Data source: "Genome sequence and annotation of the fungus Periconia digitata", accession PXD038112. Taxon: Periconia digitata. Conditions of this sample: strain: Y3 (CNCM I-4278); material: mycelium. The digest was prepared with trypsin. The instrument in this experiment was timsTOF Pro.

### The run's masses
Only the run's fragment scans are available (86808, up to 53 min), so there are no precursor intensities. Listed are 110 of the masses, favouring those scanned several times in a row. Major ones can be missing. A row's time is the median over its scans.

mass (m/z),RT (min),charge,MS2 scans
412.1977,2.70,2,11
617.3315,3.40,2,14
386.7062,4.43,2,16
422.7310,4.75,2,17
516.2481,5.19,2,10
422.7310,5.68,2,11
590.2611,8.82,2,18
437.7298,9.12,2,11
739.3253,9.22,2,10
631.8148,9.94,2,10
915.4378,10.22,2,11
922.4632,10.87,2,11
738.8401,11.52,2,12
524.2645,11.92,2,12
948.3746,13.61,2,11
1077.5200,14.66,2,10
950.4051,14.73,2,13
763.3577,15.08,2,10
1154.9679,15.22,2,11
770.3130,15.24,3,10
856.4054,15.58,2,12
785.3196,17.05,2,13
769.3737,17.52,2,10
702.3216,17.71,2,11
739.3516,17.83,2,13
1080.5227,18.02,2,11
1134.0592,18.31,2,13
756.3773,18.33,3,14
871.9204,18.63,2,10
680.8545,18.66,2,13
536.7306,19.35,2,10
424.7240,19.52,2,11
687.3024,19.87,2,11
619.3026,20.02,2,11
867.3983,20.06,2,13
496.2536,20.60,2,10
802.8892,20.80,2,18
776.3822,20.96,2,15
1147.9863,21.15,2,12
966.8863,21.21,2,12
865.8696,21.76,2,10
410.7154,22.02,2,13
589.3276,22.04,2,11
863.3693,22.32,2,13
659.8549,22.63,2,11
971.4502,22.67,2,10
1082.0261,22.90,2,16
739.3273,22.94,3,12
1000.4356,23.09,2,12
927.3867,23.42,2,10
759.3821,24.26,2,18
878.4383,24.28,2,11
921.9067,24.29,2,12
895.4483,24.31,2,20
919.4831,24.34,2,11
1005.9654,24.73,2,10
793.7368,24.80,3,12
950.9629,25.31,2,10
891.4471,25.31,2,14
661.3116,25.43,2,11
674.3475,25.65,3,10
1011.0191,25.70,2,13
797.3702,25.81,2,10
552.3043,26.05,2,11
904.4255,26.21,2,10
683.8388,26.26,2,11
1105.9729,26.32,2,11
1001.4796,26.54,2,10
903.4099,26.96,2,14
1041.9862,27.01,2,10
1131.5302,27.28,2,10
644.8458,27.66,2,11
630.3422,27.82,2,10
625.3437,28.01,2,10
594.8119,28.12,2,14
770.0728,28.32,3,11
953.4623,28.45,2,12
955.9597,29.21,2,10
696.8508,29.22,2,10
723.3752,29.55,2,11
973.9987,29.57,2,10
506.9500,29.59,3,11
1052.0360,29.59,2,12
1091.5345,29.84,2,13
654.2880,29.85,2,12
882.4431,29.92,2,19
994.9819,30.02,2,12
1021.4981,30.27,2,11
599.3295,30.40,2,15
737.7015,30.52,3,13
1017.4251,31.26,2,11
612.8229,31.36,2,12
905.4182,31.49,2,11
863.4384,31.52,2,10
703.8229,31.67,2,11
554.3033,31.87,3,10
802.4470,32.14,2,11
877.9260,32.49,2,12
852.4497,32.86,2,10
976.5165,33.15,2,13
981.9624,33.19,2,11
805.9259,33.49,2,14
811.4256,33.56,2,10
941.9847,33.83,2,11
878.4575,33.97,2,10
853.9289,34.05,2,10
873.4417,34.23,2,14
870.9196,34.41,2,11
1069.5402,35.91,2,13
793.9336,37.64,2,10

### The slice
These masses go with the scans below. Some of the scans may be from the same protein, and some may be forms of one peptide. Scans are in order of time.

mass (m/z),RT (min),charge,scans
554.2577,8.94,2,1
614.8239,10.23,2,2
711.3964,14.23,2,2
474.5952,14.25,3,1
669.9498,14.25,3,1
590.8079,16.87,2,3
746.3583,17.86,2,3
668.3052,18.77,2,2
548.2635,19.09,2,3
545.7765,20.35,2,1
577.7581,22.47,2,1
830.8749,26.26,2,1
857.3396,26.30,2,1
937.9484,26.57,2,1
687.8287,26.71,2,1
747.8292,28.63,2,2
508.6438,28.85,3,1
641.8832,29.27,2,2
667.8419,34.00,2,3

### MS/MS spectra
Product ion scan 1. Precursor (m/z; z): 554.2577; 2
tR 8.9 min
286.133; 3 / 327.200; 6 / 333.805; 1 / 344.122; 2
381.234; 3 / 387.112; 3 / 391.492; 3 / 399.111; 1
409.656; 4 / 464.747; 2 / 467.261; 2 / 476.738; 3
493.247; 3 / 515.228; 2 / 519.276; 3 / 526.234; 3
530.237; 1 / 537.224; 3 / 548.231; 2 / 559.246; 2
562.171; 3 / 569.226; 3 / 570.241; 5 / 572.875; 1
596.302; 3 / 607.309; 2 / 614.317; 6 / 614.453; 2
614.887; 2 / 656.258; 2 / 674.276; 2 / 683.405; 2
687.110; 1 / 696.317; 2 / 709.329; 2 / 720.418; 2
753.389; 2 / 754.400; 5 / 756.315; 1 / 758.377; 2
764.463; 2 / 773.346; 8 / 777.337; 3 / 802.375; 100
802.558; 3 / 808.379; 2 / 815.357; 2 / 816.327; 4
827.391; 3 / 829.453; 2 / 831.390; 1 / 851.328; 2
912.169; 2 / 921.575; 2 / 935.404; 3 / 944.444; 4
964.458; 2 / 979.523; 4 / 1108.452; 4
Peak identities: nothing assigned
Peptide matches: not identified

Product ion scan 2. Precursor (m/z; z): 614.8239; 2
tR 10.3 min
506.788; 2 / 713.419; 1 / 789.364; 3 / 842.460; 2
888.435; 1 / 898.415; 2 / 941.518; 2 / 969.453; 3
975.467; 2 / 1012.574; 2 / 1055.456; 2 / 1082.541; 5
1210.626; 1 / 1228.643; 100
Peak identities: 506.788: y9^2+; 713.419: y6; 842.460: y7; 898.415: b8; 941.518: y8; 969.453: b9; 1012.574: y9; 1082.541: b10; 1228.643: precursor
Peptide matches:
* SEAVERPEAIK	90%
Source protein: Uncharacterized protein (PDIGIT_LOCUS9452, A0A9W4UIK0)

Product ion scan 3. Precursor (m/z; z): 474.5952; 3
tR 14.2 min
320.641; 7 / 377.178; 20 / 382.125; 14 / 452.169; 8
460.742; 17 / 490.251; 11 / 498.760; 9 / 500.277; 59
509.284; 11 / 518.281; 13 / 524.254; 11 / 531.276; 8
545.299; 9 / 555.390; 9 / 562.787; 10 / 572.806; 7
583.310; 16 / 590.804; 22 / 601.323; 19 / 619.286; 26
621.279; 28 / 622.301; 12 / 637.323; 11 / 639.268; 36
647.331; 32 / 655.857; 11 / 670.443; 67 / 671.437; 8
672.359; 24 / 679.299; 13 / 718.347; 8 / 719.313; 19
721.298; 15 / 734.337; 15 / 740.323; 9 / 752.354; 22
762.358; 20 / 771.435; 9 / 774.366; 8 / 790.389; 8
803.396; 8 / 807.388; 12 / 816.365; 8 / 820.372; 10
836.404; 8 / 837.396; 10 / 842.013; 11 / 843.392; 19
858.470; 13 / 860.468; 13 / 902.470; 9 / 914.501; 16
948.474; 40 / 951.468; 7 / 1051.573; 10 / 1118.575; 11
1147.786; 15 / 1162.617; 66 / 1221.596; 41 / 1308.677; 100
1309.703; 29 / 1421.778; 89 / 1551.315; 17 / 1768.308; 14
Peak identities: 531.276: b9^2+; 555.390: y5-H2O; 572.806: b10-H2O^2+; 590.804: y10^2+; 637.323: b5; 670.443: y6; 734.337: b6-H2O; 752.354: b6; 914.501: y8; 948.474: b8; 1051.573: y9; 1162.617: b10
Peptide matches:
* LKEHEDPVLTIK	90%
Source protein: Uncharacterized protein (PDIGIT_LOCUS9452, A0A9W4UIK0)

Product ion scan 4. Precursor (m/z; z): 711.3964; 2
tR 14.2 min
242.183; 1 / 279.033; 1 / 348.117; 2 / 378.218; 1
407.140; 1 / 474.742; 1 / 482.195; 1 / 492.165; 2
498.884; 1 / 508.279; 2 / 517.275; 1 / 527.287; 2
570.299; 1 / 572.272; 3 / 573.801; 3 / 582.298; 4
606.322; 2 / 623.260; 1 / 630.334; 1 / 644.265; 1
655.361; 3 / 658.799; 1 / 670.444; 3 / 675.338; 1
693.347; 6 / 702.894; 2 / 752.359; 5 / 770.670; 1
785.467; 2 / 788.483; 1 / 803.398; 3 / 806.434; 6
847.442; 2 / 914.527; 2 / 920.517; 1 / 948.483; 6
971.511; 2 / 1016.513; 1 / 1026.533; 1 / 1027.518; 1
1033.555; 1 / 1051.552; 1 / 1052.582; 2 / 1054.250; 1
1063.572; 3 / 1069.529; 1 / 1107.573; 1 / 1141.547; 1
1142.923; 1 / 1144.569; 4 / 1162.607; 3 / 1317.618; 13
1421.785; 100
The same neutral mass as scan 3, at another charge and at about the same time. Shared peaks include scan 3's b6, b8, b10 and y6.
Peak identities: 242.183: b2; 474.742: b8^2+; 508.279: b4; 582.298: y10-NH3^2+; 670.444: y6; 702.894: precursor-NH3^2+; 752.359: b6; 785.467: y7; 914.527: y8; 948.483: b8; 1033.555: y9-H2O; 1162.607: b10
Peptide matches:
* LKEHEDPVLTIK	99%
Source protein: Uncharacterized protein (PDIGIT_LOCUS9452, A0A9W4UIK0)

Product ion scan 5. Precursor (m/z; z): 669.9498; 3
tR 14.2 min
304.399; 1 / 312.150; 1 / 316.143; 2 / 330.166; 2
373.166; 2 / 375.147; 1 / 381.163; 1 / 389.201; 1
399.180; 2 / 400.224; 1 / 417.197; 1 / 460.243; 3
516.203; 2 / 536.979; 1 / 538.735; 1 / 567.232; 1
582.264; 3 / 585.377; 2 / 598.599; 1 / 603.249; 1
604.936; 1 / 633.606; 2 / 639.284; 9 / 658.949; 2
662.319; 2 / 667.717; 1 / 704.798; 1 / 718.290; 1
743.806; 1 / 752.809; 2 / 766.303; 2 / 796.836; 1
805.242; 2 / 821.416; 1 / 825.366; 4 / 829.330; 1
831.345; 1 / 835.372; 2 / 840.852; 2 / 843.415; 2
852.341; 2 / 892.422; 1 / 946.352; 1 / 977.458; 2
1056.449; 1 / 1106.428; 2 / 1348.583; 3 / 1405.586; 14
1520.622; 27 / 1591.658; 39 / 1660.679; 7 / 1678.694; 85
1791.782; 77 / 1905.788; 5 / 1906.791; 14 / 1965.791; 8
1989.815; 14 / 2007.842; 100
Peak identities: 312.150: b3-H2O; 330.166: b3; 389.201: a4; 399.180: b4-H2O; 417.197: b4; 460.243: y4; 538.735: y9^2+; 582.264: y10^2+; 603.249: b6; 639.284: y11^2+; 662.319: y6; 766.303: b15-NH3^2+; 825.366: y7; 831.345: y16-NH3^2+; 1348.583: y12; 1405.586: y13; 1520.622: y14; 1591.658: y15; 1660.679: y16-H2O; 1678.694: y16; 1791.782: y17; 1906.791: y18; 2007.842: precursor
Peptide matches:
* TDISADGANSNHYSDAVDR	99%
Source protein: Cellulose-binding protein (PDIGIT_LOCUS7938, A0A9W4UEC3)

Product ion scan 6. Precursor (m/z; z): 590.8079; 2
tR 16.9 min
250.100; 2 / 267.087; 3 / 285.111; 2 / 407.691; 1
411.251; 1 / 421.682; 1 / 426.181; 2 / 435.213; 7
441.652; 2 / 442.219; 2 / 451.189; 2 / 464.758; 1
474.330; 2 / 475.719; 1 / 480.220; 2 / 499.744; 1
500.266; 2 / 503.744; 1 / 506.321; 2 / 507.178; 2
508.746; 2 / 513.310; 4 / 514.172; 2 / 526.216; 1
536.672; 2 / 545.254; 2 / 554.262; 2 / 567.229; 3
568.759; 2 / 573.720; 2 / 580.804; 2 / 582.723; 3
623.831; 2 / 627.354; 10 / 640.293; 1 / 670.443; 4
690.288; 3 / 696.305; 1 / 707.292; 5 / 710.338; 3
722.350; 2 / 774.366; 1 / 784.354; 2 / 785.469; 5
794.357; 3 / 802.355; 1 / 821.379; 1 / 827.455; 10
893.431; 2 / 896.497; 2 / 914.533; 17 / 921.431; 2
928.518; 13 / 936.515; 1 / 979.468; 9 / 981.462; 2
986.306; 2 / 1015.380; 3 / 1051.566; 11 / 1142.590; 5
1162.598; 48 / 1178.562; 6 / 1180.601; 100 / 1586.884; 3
Relative to scan 4, this peptide measures about 241.18 Da lighter. Recurring here: scan 4's y6 and y7. Shifted by that mass: that scan's b8 to 707.292 (b6 here), b10 to 921.431 (b8 here).
Peak identities: 474.330: y4; 508.746: b9-H2O^2+; 670.443: y6; 707.292: b6; 785.469: y7; 893.431: a8; 896.497: y8-H2O; 921.431: b8; 1051.566: y9
Peptide matches:
* EHEDPVLTIK	90%
Source protein: Uncharacterized protein (PDIGIT_LOCUS9452, A0A9W4UIK0)

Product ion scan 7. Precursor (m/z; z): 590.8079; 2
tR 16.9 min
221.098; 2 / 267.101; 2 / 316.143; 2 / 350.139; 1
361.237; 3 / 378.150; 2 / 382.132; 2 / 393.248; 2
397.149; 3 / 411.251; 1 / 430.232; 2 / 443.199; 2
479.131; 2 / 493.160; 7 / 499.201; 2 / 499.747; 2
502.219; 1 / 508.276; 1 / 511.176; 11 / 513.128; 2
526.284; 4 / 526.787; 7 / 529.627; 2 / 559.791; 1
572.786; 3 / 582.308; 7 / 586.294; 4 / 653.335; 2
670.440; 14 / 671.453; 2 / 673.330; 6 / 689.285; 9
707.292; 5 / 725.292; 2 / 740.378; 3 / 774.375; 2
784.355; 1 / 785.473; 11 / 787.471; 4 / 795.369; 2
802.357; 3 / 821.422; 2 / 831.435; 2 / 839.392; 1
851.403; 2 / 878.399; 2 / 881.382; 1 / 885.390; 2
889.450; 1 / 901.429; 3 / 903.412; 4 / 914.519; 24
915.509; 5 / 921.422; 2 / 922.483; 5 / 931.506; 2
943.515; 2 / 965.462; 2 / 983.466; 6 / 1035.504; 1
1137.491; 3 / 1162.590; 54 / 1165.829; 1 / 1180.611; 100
The same precursor as scan 6 and at about the same time. Recurring here: that scan's b6, b8, y6 and y7.
Peak identities: 361.237: y3; 382.132: int HED; 393.248: y7^2+; 493.160: b4-H2O; 511.176: b4; 526.284: y9^2+; 582.308: precursor-NH3^2+; 670.440: y6; 689.285: b6-H2O; 707.292: b6; 785.473: y7; 802.357: b7-H2O; 903.412: b8-H2O; 914.519: y8; 921.422: b8; 1180.611: precursor
Peptide matches:
* EHEDPVLTIK	99%
Source protein: Uncharacterized protein (PDIGIT_LOCUS9452, A0A9W4UIK0)

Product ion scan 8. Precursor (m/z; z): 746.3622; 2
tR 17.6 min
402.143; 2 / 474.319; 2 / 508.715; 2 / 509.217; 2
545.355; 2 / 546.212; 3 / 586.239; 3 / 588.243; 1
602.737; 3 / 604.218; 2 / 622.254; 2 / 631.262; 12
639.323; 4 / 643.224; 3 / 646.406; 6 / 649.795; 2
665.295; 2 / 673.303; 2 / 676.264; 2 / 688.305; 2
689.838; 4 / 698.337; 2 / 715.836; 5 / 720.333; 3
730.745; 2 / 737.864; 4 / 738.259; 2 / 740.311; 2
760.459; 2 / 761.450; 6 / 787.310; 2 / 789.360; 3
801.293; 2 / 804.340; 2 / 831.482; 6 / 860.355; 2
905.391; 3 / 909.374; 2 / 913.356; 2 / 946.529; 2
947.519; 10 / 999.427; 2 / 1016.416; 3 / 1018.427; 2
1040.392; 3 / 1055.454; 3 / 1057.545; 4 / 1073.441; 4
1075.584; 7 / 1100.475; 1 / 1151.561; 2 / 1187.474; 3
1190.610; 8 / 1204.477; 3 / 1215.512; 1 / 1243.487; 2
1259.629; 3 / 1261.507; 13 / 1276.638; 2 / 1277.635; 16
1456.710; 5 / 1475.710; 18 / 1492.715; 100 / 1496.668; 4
Peak identities: 545.355: y5; 546.212: b5; 643.224: b6-H2O; 646.406: y6; 737.864: precursor-NH3^2+; 760.459: y7; 831.482: y8; 946.529: y9; 1018.427: b10; 1057.545: y10-NH3; 1215.512: b12-NH3; 1259.629: y12-NH3; 1276.638: y12
Peptide matches:
* NTSDQDANTATLLK	90%
Source protein: Protochlorophyllide reductase (PDIGIT_LOCUS13757, A0A9W4UTR7)

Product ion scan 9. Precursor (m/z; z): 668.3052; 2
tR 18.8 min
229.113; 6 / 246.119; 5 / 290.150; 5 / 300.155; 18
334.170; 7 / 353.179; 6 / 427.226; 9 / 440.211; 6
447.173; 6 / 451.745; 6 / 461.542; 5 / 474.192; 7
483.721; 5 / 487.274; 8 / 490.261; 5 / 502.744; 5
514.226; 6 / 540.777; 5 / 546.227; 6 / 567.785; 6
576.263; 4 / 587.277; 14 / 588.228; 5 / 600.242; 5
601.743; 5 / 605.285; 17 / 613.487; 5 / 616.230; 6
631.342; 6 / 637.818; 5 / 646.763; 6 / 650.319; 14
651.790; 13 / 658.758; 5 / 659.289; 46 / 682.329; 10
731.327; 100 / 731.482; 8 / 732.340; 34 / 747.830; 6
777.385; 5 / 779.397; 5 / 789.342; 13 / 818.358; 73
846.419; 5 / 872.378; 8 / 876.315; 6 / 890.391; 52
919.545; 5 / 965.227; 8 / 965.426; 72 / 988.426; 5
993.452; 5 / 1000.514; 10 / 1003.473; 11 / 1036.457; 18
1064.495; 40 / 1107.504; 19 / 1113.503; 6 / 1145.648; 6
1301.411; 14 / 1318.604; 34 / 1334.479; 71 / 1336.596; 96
Peak identities: 229.113: b2; 290.150: int AAF; 300.155: b3; 353.179: b4-H2O; 587.277: b6-H2O; 605.285: b6; 731.327: y6; 818.358: y7; 965.426: y8; 1036.457: y9; 1107.504: y10
Peptide matches:
* IDAAFSPEDSQR	90%
Source protein: Cellulose-binding protein (PDIGIT_LOCUS7938, A0A9W4UEC3)

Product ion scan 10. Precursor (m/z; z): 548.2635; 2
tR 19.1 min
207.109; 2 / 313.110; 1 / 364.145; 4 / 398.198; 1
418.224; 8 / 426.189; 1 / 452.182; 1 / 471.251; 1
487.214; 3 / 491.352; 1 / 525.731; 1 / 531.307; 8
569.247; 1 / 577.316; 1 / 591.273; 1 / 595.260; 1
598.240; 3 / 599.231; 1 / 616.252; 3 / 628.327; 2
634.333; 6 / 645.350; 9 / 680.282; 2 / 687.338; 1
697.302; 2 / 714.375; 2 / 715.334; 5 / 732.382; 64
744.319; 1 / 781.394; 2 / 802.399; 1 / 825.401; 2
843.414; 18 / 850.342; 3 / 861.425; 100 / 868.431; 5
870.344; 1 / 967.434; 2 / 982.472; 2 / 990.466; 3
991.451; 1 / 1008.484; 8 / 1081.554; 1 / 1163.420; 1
Peak identities: 207.109: a2; 364.145: b3; 418.224: y4; 531.307: y5; 628.327: y6-NH3; 645.350: y6; 714.375: y7-H2O; 732.382: y7; 843.414: y8-H2O; 850.342: b8; 861.425: y8; 990.466: y9-H2O; 991.451: y9-NH3; 1008.484: y9
Peptide matches:
* SFESNLGDVK	99%
Source protein: Uncharacterized protein (PDIGIT_LOCUS9452, A0A9W4UIK0)

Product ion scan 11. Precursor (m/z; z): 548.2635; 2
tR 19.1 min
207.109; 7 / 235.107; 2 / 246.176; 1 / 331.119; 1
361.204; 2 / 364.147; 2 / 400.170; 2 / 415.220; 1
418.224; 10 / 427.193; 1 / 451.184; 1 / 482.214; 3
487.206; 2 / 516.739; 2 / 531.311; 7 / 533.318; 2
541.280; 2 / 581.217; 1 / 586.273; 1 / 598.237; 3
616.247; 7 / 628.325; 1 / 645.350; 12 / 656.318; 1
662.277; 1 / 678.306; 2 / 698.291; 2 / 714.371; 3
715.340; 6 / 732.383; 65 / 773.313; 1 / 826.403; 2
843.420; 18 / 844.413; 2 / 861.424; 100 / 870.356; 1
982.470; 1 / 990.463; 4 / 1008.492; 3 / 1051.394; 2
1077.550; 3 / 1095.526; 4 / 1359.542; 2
The same precursor as scan 10 and at about the same time. Shared peaks include scan 10's b3, y4, y5, y6, y7, y8 and y9.
Peak identities: 207.109: a2; 235.107: b2; 246.176: y2; 361.204: y3; 364.147: b3; 418.224: y4; 451.184: b4; 531.311: y5; 628.325: y6-NH3; 645.350: y6; 678.306: b6; 714.371: y7-H2O; 732.383: y7; 843.420: y8-H2O; 861.424: y8; 1008.492: y9; 1095.526: precursor
Peptide matches:
* SFESNLGDVK	99%
Source protein: Uncharacterized protein (PDIGIT_LOCUS9452, A0A9W4UIK0)

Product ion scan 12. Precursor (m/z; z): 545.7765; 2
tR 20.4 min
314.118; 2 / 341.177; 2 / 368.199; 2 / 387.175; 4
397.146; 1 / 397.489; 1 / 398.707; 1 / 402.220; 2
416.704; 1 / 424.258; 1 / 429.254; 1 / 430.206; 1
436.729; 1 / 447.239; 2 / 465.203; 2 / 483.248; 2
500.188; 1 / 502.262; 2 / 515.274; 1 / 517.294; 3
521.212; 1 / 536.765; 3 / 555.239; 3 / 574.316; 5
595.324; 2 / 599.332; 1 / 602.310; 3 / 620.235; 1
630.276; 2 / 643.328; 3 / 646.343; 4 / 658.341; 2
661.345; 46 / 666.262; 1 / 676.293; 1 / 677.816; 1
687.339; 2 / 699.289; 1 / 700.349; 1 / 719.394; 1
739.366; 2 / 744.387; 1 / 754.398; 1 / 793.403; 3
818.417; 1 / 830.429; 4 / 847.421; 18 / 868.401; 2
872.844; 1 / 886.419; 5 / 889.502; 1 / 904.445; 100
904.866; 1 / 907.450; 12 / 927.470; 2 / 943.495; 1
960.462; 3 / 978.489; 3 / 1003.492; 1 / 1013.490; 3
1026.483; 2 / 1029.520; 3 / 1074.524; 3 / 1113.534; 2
Peak identities: 430.206: b4; 502.262: y9^2+; 517.294: y4; 536.765: precursor-H2O^2+; 574.316: y5; 643.328: y6-H2O; 661.345: y6; 687.339: b7; 847.421: y7; 904.445: y8
Peptide matches:
* SVGWSGLEQK	98%
Source protein: Protochlorophyllide reductase (PDIGIT_LOCUS13757, A0A9W4UTR7)

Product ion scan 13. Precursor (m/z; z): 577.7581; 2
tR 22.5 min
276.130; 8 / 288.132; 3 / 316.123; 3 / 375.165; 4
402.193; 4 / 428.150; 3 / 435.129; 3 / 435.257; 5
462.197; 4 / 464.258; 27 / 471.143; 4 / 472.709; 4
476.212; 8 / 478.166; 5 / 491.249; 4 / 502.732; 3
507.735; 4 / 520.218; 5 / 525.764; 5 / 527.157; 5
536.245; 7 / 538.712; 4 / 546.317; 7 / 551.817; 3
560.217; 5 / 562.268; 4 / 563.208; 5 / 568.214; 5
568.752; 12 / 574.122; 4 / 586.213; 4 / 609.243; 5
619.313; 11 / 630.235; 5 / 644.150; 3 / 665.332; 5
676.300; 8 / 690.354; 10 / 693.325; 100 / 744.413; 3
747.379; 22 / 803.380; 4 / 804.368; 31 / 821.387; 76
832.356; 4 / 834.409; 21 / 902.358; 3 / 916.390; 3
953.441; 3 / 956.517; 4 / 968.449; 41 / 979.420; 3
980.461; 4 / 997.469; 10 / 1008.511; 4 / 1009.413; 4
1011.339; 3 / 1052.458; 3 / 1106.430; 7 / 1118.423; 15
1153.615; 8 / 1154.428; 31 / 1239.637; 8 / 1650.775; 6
Peak identities: 276.130: int FQ; 316.123: b3-H2O; 402.193: y7-H2O^2+; 462.197: b4; 464.258: y4; 476.212: y8-NH3^2+; 568.752: precursor-H2O^2+; 676.300: y6-NH3; 693.325: y6; 803.380: y7-H2O; 804.368: y7-NH3; 821.387: y7; 968.449: y8
Peptide matches:
* DAFQNDFAAR	90%
Source protein: Cellulose-binding protein (PDIGIT_LOCUS7938, A0A9W4UEC3)
Probable co-eluting peptide: GVYSGAMDVVR (2+, m/z 577.28): 690.354: y6; 747.379: y7; 834.409: y8; 997.469: y9

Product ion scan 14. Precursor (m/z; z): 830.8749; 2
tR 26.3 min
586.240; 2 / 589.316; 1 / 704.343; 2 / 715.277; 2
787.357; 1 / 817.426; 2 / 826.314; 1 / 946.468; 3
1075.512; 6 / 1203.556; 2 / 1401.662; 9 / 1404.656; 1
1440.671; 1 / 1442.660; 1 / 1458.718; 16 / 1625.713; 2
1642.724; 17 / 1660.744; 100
Peak identities: 586.240: b6; 589.316: y5; 704.343: y6; 715.277: b7; 787.357: y14^2+; 817.426: y7; 826.314: b8-H2O; 946.468: y8; 1075.512: y9; 1203.556: y10; 1401.662: y12; 1440.671: y13-H2O; 1458.718: y13; 1660.744: precursor
Peptide matches:
* SDGPTQEELDEALEK	99%
Source protein: Uncharacterized protein (PDIGIT_LOCUS9452, A0A9W4UIK0)

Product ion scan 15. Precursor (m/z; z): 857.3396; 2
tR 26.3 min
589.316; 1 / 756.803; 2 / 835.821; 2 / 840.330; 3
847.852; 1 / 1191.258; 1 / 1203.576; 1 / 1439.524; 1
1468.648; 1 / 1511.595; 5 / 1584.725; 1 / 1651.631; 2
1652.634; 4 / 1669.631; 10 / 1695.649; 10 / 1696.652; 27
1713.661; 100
Peak identities: 589.316: y5; 1511.595: y13; 1713.661: precursor
Peptide matches:
* SDGPTQEELDEALEK with an iron(III) ion in place of three protons (+52.911 Da); the site is not settled	40%
* other	60%
Source protein: Uncharacterized protein (PDIGIT_LOCUS9452, A0A9W4UIK0), if the peptide is right

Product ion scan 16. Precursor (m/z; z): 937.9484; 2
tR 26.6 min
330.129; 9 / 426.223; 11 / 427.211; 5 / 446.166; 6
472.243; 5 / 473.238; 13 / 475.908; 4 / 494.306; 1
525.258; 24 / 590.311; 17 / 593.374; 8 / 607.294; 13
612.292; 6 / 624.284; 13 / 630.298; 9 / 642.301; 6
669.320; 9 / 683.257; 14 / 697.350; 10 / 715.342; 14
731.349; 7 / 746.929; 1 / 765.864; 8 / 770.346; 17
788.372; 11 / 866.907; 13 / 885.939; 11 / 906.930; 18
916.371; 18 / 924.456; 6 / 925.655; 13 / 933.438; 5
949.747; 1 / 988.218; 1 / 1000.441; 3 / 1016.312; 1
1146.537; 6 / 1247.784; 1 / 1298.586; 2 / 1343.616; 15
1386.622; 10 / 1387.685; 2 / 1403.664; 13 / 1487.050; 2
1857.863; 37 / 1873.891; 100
Peak identities: nothing assigned
Peptide matches: unknown

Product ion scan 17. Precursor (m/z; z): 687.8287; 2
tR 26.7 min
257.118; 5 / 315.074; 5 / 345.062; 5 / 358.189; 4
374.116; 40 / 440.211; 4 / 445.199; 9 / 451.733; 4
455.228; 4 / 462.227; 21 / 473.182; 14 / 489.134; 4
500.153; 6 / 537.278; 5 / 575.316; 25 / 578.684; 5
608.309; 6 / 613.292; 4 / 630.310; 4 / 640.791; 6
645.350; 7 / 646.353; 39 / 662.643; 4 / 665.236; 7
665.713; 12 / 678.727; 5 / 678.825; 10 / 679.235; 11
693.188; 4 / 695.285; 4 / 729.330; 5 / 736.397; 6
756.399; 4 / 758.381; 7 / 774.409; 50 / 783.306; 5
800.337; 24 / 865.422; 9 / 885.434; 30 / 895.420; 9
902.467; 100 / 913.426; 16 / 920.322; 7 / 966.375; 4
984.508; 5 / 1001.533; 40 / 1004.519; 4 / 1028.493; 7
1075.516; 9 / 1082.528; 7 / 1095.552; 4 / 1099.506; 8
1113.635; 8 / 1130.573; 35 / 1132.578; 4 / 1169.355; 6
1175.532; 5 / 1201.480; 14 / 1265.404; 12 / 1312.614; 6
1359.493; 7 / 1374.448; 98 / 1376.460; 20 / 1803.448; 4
Peak identities: 374.116: b3; 445.199: y3-NH3; 451.733: y7^2+; 462.227: y3; 473.182: b4; 575.316: y4; 630.310: y10^2+; 646.353: y5; 678.825: precursor-H2O^2+; 756.399: y6-H2O; 774.409: y6; 783.306: b7-NH3; 800.337: b7; 885.434: y7-NH3; 895.420: b8-H2O; 902.467: y7; 913.426: b8; 984.508: y8-NH3; 1001.533: y8; 1099.506: b9; 1130.573: y9
Peptide matches:
* DEEVQQALWEK	99%
Source protein: Protochlorophyllide reductase (PDIGIT_LOCUS13757, A0A9W4UTR7)

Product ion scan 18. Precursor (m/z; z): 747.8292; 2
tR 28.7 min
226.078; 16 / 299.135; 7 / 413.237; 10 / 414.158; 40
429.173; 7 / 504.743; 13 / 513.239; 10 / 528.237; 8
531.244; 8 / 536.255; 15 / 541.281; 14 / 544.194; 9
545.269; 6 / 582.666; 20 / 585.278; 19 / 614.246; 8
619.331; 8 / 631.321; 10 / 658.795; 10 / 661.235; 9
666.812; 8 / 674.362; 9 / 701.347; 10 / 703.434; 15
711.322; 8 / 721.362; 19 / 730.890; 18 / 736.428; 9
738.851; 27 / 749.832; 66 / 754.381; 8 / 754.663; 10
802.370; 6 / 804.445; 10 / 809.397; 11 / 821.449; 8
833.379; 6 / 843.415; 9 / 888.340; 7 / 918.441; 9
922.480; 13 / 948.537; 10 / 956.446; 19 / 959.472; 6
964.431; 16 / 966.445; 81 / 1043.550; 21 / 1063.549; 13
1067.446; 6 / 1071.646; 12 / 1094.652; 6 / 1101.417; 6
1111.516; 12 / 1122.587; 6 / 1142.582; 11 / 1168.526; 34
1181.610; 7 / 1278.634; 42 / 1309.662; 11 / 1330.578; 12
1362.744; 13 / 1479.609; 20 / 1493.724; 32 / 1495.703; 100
Peak identities: 299.135: a2; 721.362: y7; 888.340: b8; 964.431: y9; 1111.516: y10; 1168.526: y11
Peptide matches:
* YYGFDQGGPDFTK	75%
* other	25%
Source protein: Cellulose-binding protein (PDIGIT_LOCUS7938, A0A9W4UEC3), if the peptide is right

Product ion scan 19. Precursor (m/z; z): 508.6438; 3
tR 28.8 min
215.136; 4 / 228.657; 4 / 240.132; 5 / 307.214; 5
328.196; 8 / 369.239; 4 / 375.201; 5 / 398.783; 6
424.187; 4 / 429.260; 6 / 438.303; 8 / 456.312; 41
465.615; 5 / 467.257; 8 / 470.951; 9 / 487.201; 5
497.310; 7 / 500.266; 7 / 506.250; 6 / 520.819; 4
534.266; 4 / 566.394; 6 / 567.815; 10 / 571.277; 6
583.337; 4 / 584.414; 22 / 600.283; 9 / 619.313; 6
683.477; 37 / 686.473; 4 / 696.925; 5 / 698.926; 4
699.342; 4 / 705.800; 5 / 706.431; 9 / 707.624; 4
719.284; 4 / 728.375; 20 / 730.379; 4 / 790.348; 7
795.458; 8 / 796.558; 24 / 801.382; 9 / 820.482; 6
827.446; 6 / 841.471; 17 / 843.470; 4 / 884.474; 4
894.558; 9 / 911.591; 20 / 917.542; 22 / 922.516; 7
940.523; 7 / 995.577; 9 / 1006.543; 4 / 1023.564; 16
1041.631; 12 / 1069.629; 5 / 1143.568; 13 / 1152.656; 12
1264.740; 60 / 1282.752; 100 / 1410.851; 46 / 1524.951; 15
Peak identities: 228.657: y4^2+; 398.783: y7^2+; 438.303: y4-H2O; 456.312: y4; 470.951: y12^3+; 487.201: int ELED; 500.266: int KELE; 520.819: y9^2+; 583.337: b10^2+; 584.414: y5; 683.477: y6; 696.925: y12-H2O^2+; 728.375: b6; 796.558: y7; 841.471: b7; 894.558: y8-NH3; 911.591: y8; 922.516: b8-H2O; 940.523: b8; 1264.740: b11; 1282.752: y11; 1410.851: y12
Peptide matches:
* LKELEDIVKPVLK	99%
Source protein: Uncharacterized protein (PDIGIT_LOCUS9452, A0A9W4UIK0)

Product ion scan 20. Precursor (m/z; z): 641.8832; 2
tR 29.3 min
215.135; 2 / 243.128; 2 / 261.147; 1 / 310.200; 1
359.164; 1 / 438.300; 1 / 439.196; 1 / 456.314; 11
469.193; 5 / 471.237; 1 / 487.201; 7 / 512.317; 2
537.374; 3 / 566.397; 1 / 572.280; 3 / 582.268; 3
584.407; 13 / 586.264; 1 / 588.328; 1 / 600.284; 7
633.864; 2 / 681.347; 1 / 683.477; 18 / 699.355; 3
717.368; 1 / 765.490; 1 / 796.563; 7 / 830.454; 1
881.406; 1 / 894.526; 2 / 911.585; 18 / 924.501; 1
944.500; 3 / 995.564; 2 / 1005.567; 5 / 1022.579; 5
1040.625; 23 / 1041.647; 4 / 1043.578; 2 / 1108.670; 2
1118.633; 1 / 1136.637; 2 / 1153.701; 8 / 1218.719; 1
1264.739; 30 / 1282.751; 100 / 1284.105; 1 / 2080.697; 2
Compared with scan 19, the neutral mass is about 241.16 Da lighter. Recurring here: scan 19's y4, y5, y6, y7 and y8. Shifted by that mass: scan 19's b8 to 699.355 (b6 here).
Peak identities: 215.135: a2; 243.128: b2; 456.314: y4; 469.193: b4-H2O; 487.201: b4; 582.268: b5-H2O; 584.407: y5; 600.284: b5; 681.347: b6-H2O; 683.477: y6; 699.355: b6; 796.563: y7; 911.585: y8; 924.501: b8; 1005.567: b9-H2O; 1040.625: y9; 1118.633: b10-H2O; 1136.637: b10; 1153.701: y10; 1282.751: precursor
Peptide matches:
* ELEDIVKPVLK	99%
Source protein: Uncharacterized protein (PDIGIT_LOCUS9452, A0A9W4UIK0)

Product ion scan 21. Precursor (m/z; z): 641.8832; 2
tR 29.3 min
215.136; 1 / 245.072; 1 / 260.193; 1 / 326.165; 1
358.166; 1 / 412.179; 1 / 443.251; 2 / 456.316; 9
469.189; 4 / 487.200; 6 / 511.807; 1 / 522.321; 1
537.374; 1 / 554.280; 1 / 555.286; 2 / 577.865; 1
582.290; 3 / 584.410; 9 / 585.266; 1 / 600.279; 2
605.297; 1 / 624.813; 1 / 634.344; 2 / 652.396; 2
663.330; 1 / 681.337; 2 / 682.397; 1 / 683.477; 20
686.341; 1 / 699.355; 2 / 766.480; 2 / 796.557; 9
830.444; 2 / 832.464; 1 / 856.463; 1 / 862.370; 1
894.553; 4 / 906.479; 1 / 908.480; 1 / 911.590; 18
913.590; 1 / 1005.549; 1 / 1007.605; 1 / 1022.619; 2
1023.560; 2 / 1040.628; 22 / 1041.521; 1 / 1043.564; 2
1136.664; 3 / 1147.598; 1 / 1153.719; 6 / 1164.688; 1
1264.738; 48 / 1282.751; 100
The same precursor as scan 20 and at about the same time. The peaks in common include that scan's b6, y4, y5, y6, y7, y8, y9 and y10.
Peak identities: 215.136: a2; 260.193: y2; 456.316: y4; 469.189: b4-H2O; 487.200: b4; 511.807: y9-H2O^2+; 584.410: y5; 600.279: b5; 681.337: b6-H2O; 683.477: y6; 699.355: b6; 796.557: y7; 894.553: y8-NH3; 906.479: b8-H2O; 911.590: y8; 1005.549: b9-H2O; 1022.619: y9-H2O; 1023.560: b9; 1040.628: y9; 1136.664: b10; 1153.719: y10; 1282.751: precursor
Peptide matches:
* ELEDIVKPVLK	99%
Source protein: Uncharacterized protein (PDIGIT_LOCUS9452, A0A9W4UIK0)

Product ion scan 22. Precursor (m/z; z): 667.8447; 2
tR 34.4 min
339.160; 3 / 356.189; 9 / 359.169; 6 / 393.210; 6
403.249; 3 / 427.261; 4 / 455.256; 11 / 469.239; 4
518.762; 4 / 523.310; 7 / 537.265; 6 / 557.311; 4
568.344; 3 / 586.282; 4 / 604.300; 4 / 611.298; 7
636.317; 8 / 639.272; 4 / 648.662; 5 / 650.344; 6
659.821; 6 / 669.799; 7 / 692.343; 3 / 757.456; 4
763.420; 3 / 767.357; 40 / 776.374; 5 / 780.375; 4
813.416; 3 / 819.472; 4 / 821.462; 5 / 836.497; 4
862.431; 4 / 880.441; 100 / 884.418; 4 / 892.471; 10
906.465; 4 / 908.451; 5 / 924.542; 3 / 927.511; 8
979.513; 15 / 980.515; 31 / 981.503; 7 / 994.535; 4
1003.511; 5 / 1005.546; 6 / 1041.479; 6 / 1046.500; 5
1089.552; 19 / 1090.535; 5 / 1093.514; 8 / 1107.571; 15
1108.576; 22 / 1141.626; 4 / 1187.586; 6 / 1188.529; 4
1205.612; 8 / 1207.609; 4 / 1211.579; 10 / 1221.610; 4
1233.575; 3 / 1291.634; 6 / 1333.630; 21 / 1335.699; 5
Peak identities: 339.160: b3-NH3; 356.189: b3; 427.261: a4; 455.256: b4; 568.344: b5; 611.298: y10^2+; 636.317: y5; 767.357: y6; 813.416: b7; 880.441: y7; 979.513: y8; 1090.535: y9-NH3; 1107.571: y9; 1221.610: y10
Peptide matches:
* LNQVLMNIMMK	99%
Source protein: Uncharacterized protein (PDIGIT_LOCUS9452, A0A9W4UIK0)

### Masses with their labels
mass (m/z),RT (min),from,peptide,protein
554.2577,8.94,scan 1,unknown,-
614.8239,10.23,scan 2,SEAVERPEAIK,Uncharacterized protein (A0A9W4UIK0)
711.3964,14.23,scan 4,LKEHEDPVLTIK,Uncharacterized protein (A0A9W4UIK0)
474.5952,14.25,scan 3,LKEHEDPVLTIK,Uncharacterized protein (A0A9W4UIK0)
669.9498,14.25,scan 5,TDISADGANSNHYSDAVDR,Cellulose-binding protein (A0A9W4UEC3)
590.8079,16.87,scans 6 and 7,EHEDPVLTIK,Uncharacterized protein (A0A9W4UIK0)
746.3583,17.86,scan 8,NTSDQDANTATLLK,Protochlorophyllide reductase (A0A9W4UTR7)
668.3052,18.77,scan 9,IDAAFSPEDSQR,Cellulose-binding protein (A0A9W4UEC3)
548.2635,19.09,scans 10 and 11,SFESNLGDVK,Uncharacterized protein (A0A9W4UIK0)
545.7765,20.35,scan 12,SVGWSGLEQK,Protochlorophyllide reductase (A0A9W4UTR7)
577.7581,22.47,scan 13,DAFQNDFAAR,Cellulose-binding protein (A0A9W4UEC3)
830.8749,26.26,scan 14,SDGPTQEELDEALEK,Uncharacterized protein (A0A9W4UIK0)
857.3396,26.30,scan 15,"SDGPTQEELDEALEK and an iron(III) ion in place of three protons (+52.911 Da), position not fixed by the fragments (only a guess)","Uncharacterized protein (A0A9W4UIK0), if the peptide is right"
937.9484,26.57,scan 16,unknown,-
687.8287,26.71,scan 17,DEEVQQALWEK,Protochlorophyllide reductase (A0A9W4UTR7)
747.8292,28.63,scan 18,YYGFDQGGPDFTK (uncertain),"Cellulose-binding protein (A0A9W4UEC3), if the peptide is right"
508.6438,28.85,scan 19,LKELEDIVKPVLK,Uncharacterized protein (A0A9W4UIK0)
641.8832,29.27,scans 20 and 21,ELEDIVKPVLK,Uncharacterized protein (A0A9W4UIK0)
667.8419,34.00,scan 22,LNQVLMNIMMK,Uncharacterized protein (A0A9W4UIK0)

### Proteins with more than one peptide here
- Scans 2, 3, 4, 6, 7, 10, 11, 14, 19, 20, 21 and 22: 8 peptides of Uncharacterized protein (PDIGIT_LOCUS9452, A0A9W4UIK0). These scans cover residues 756-768, 771-791, 888-899, 908-918 and 956-970 of its 1049 residues. Scan 15 may belong here too.
- Scans 5, 9 and 13: 3 peptides of Cellulose-binding protein (PDIGIT_LOCUS7938, A0A9W4UEC3). These scans cover residues 152-163, 286-304 and 326-335 of its 500 residues. Scan 18 may belong here too.
- Scans 8, 12 and 17: 3 peptides of Protochlorophyllide reductase (PDIGIT_LOCUS13757, A0A9W4UTR7). These scans cover residues 39-52 and 306-326 of its 332 residues.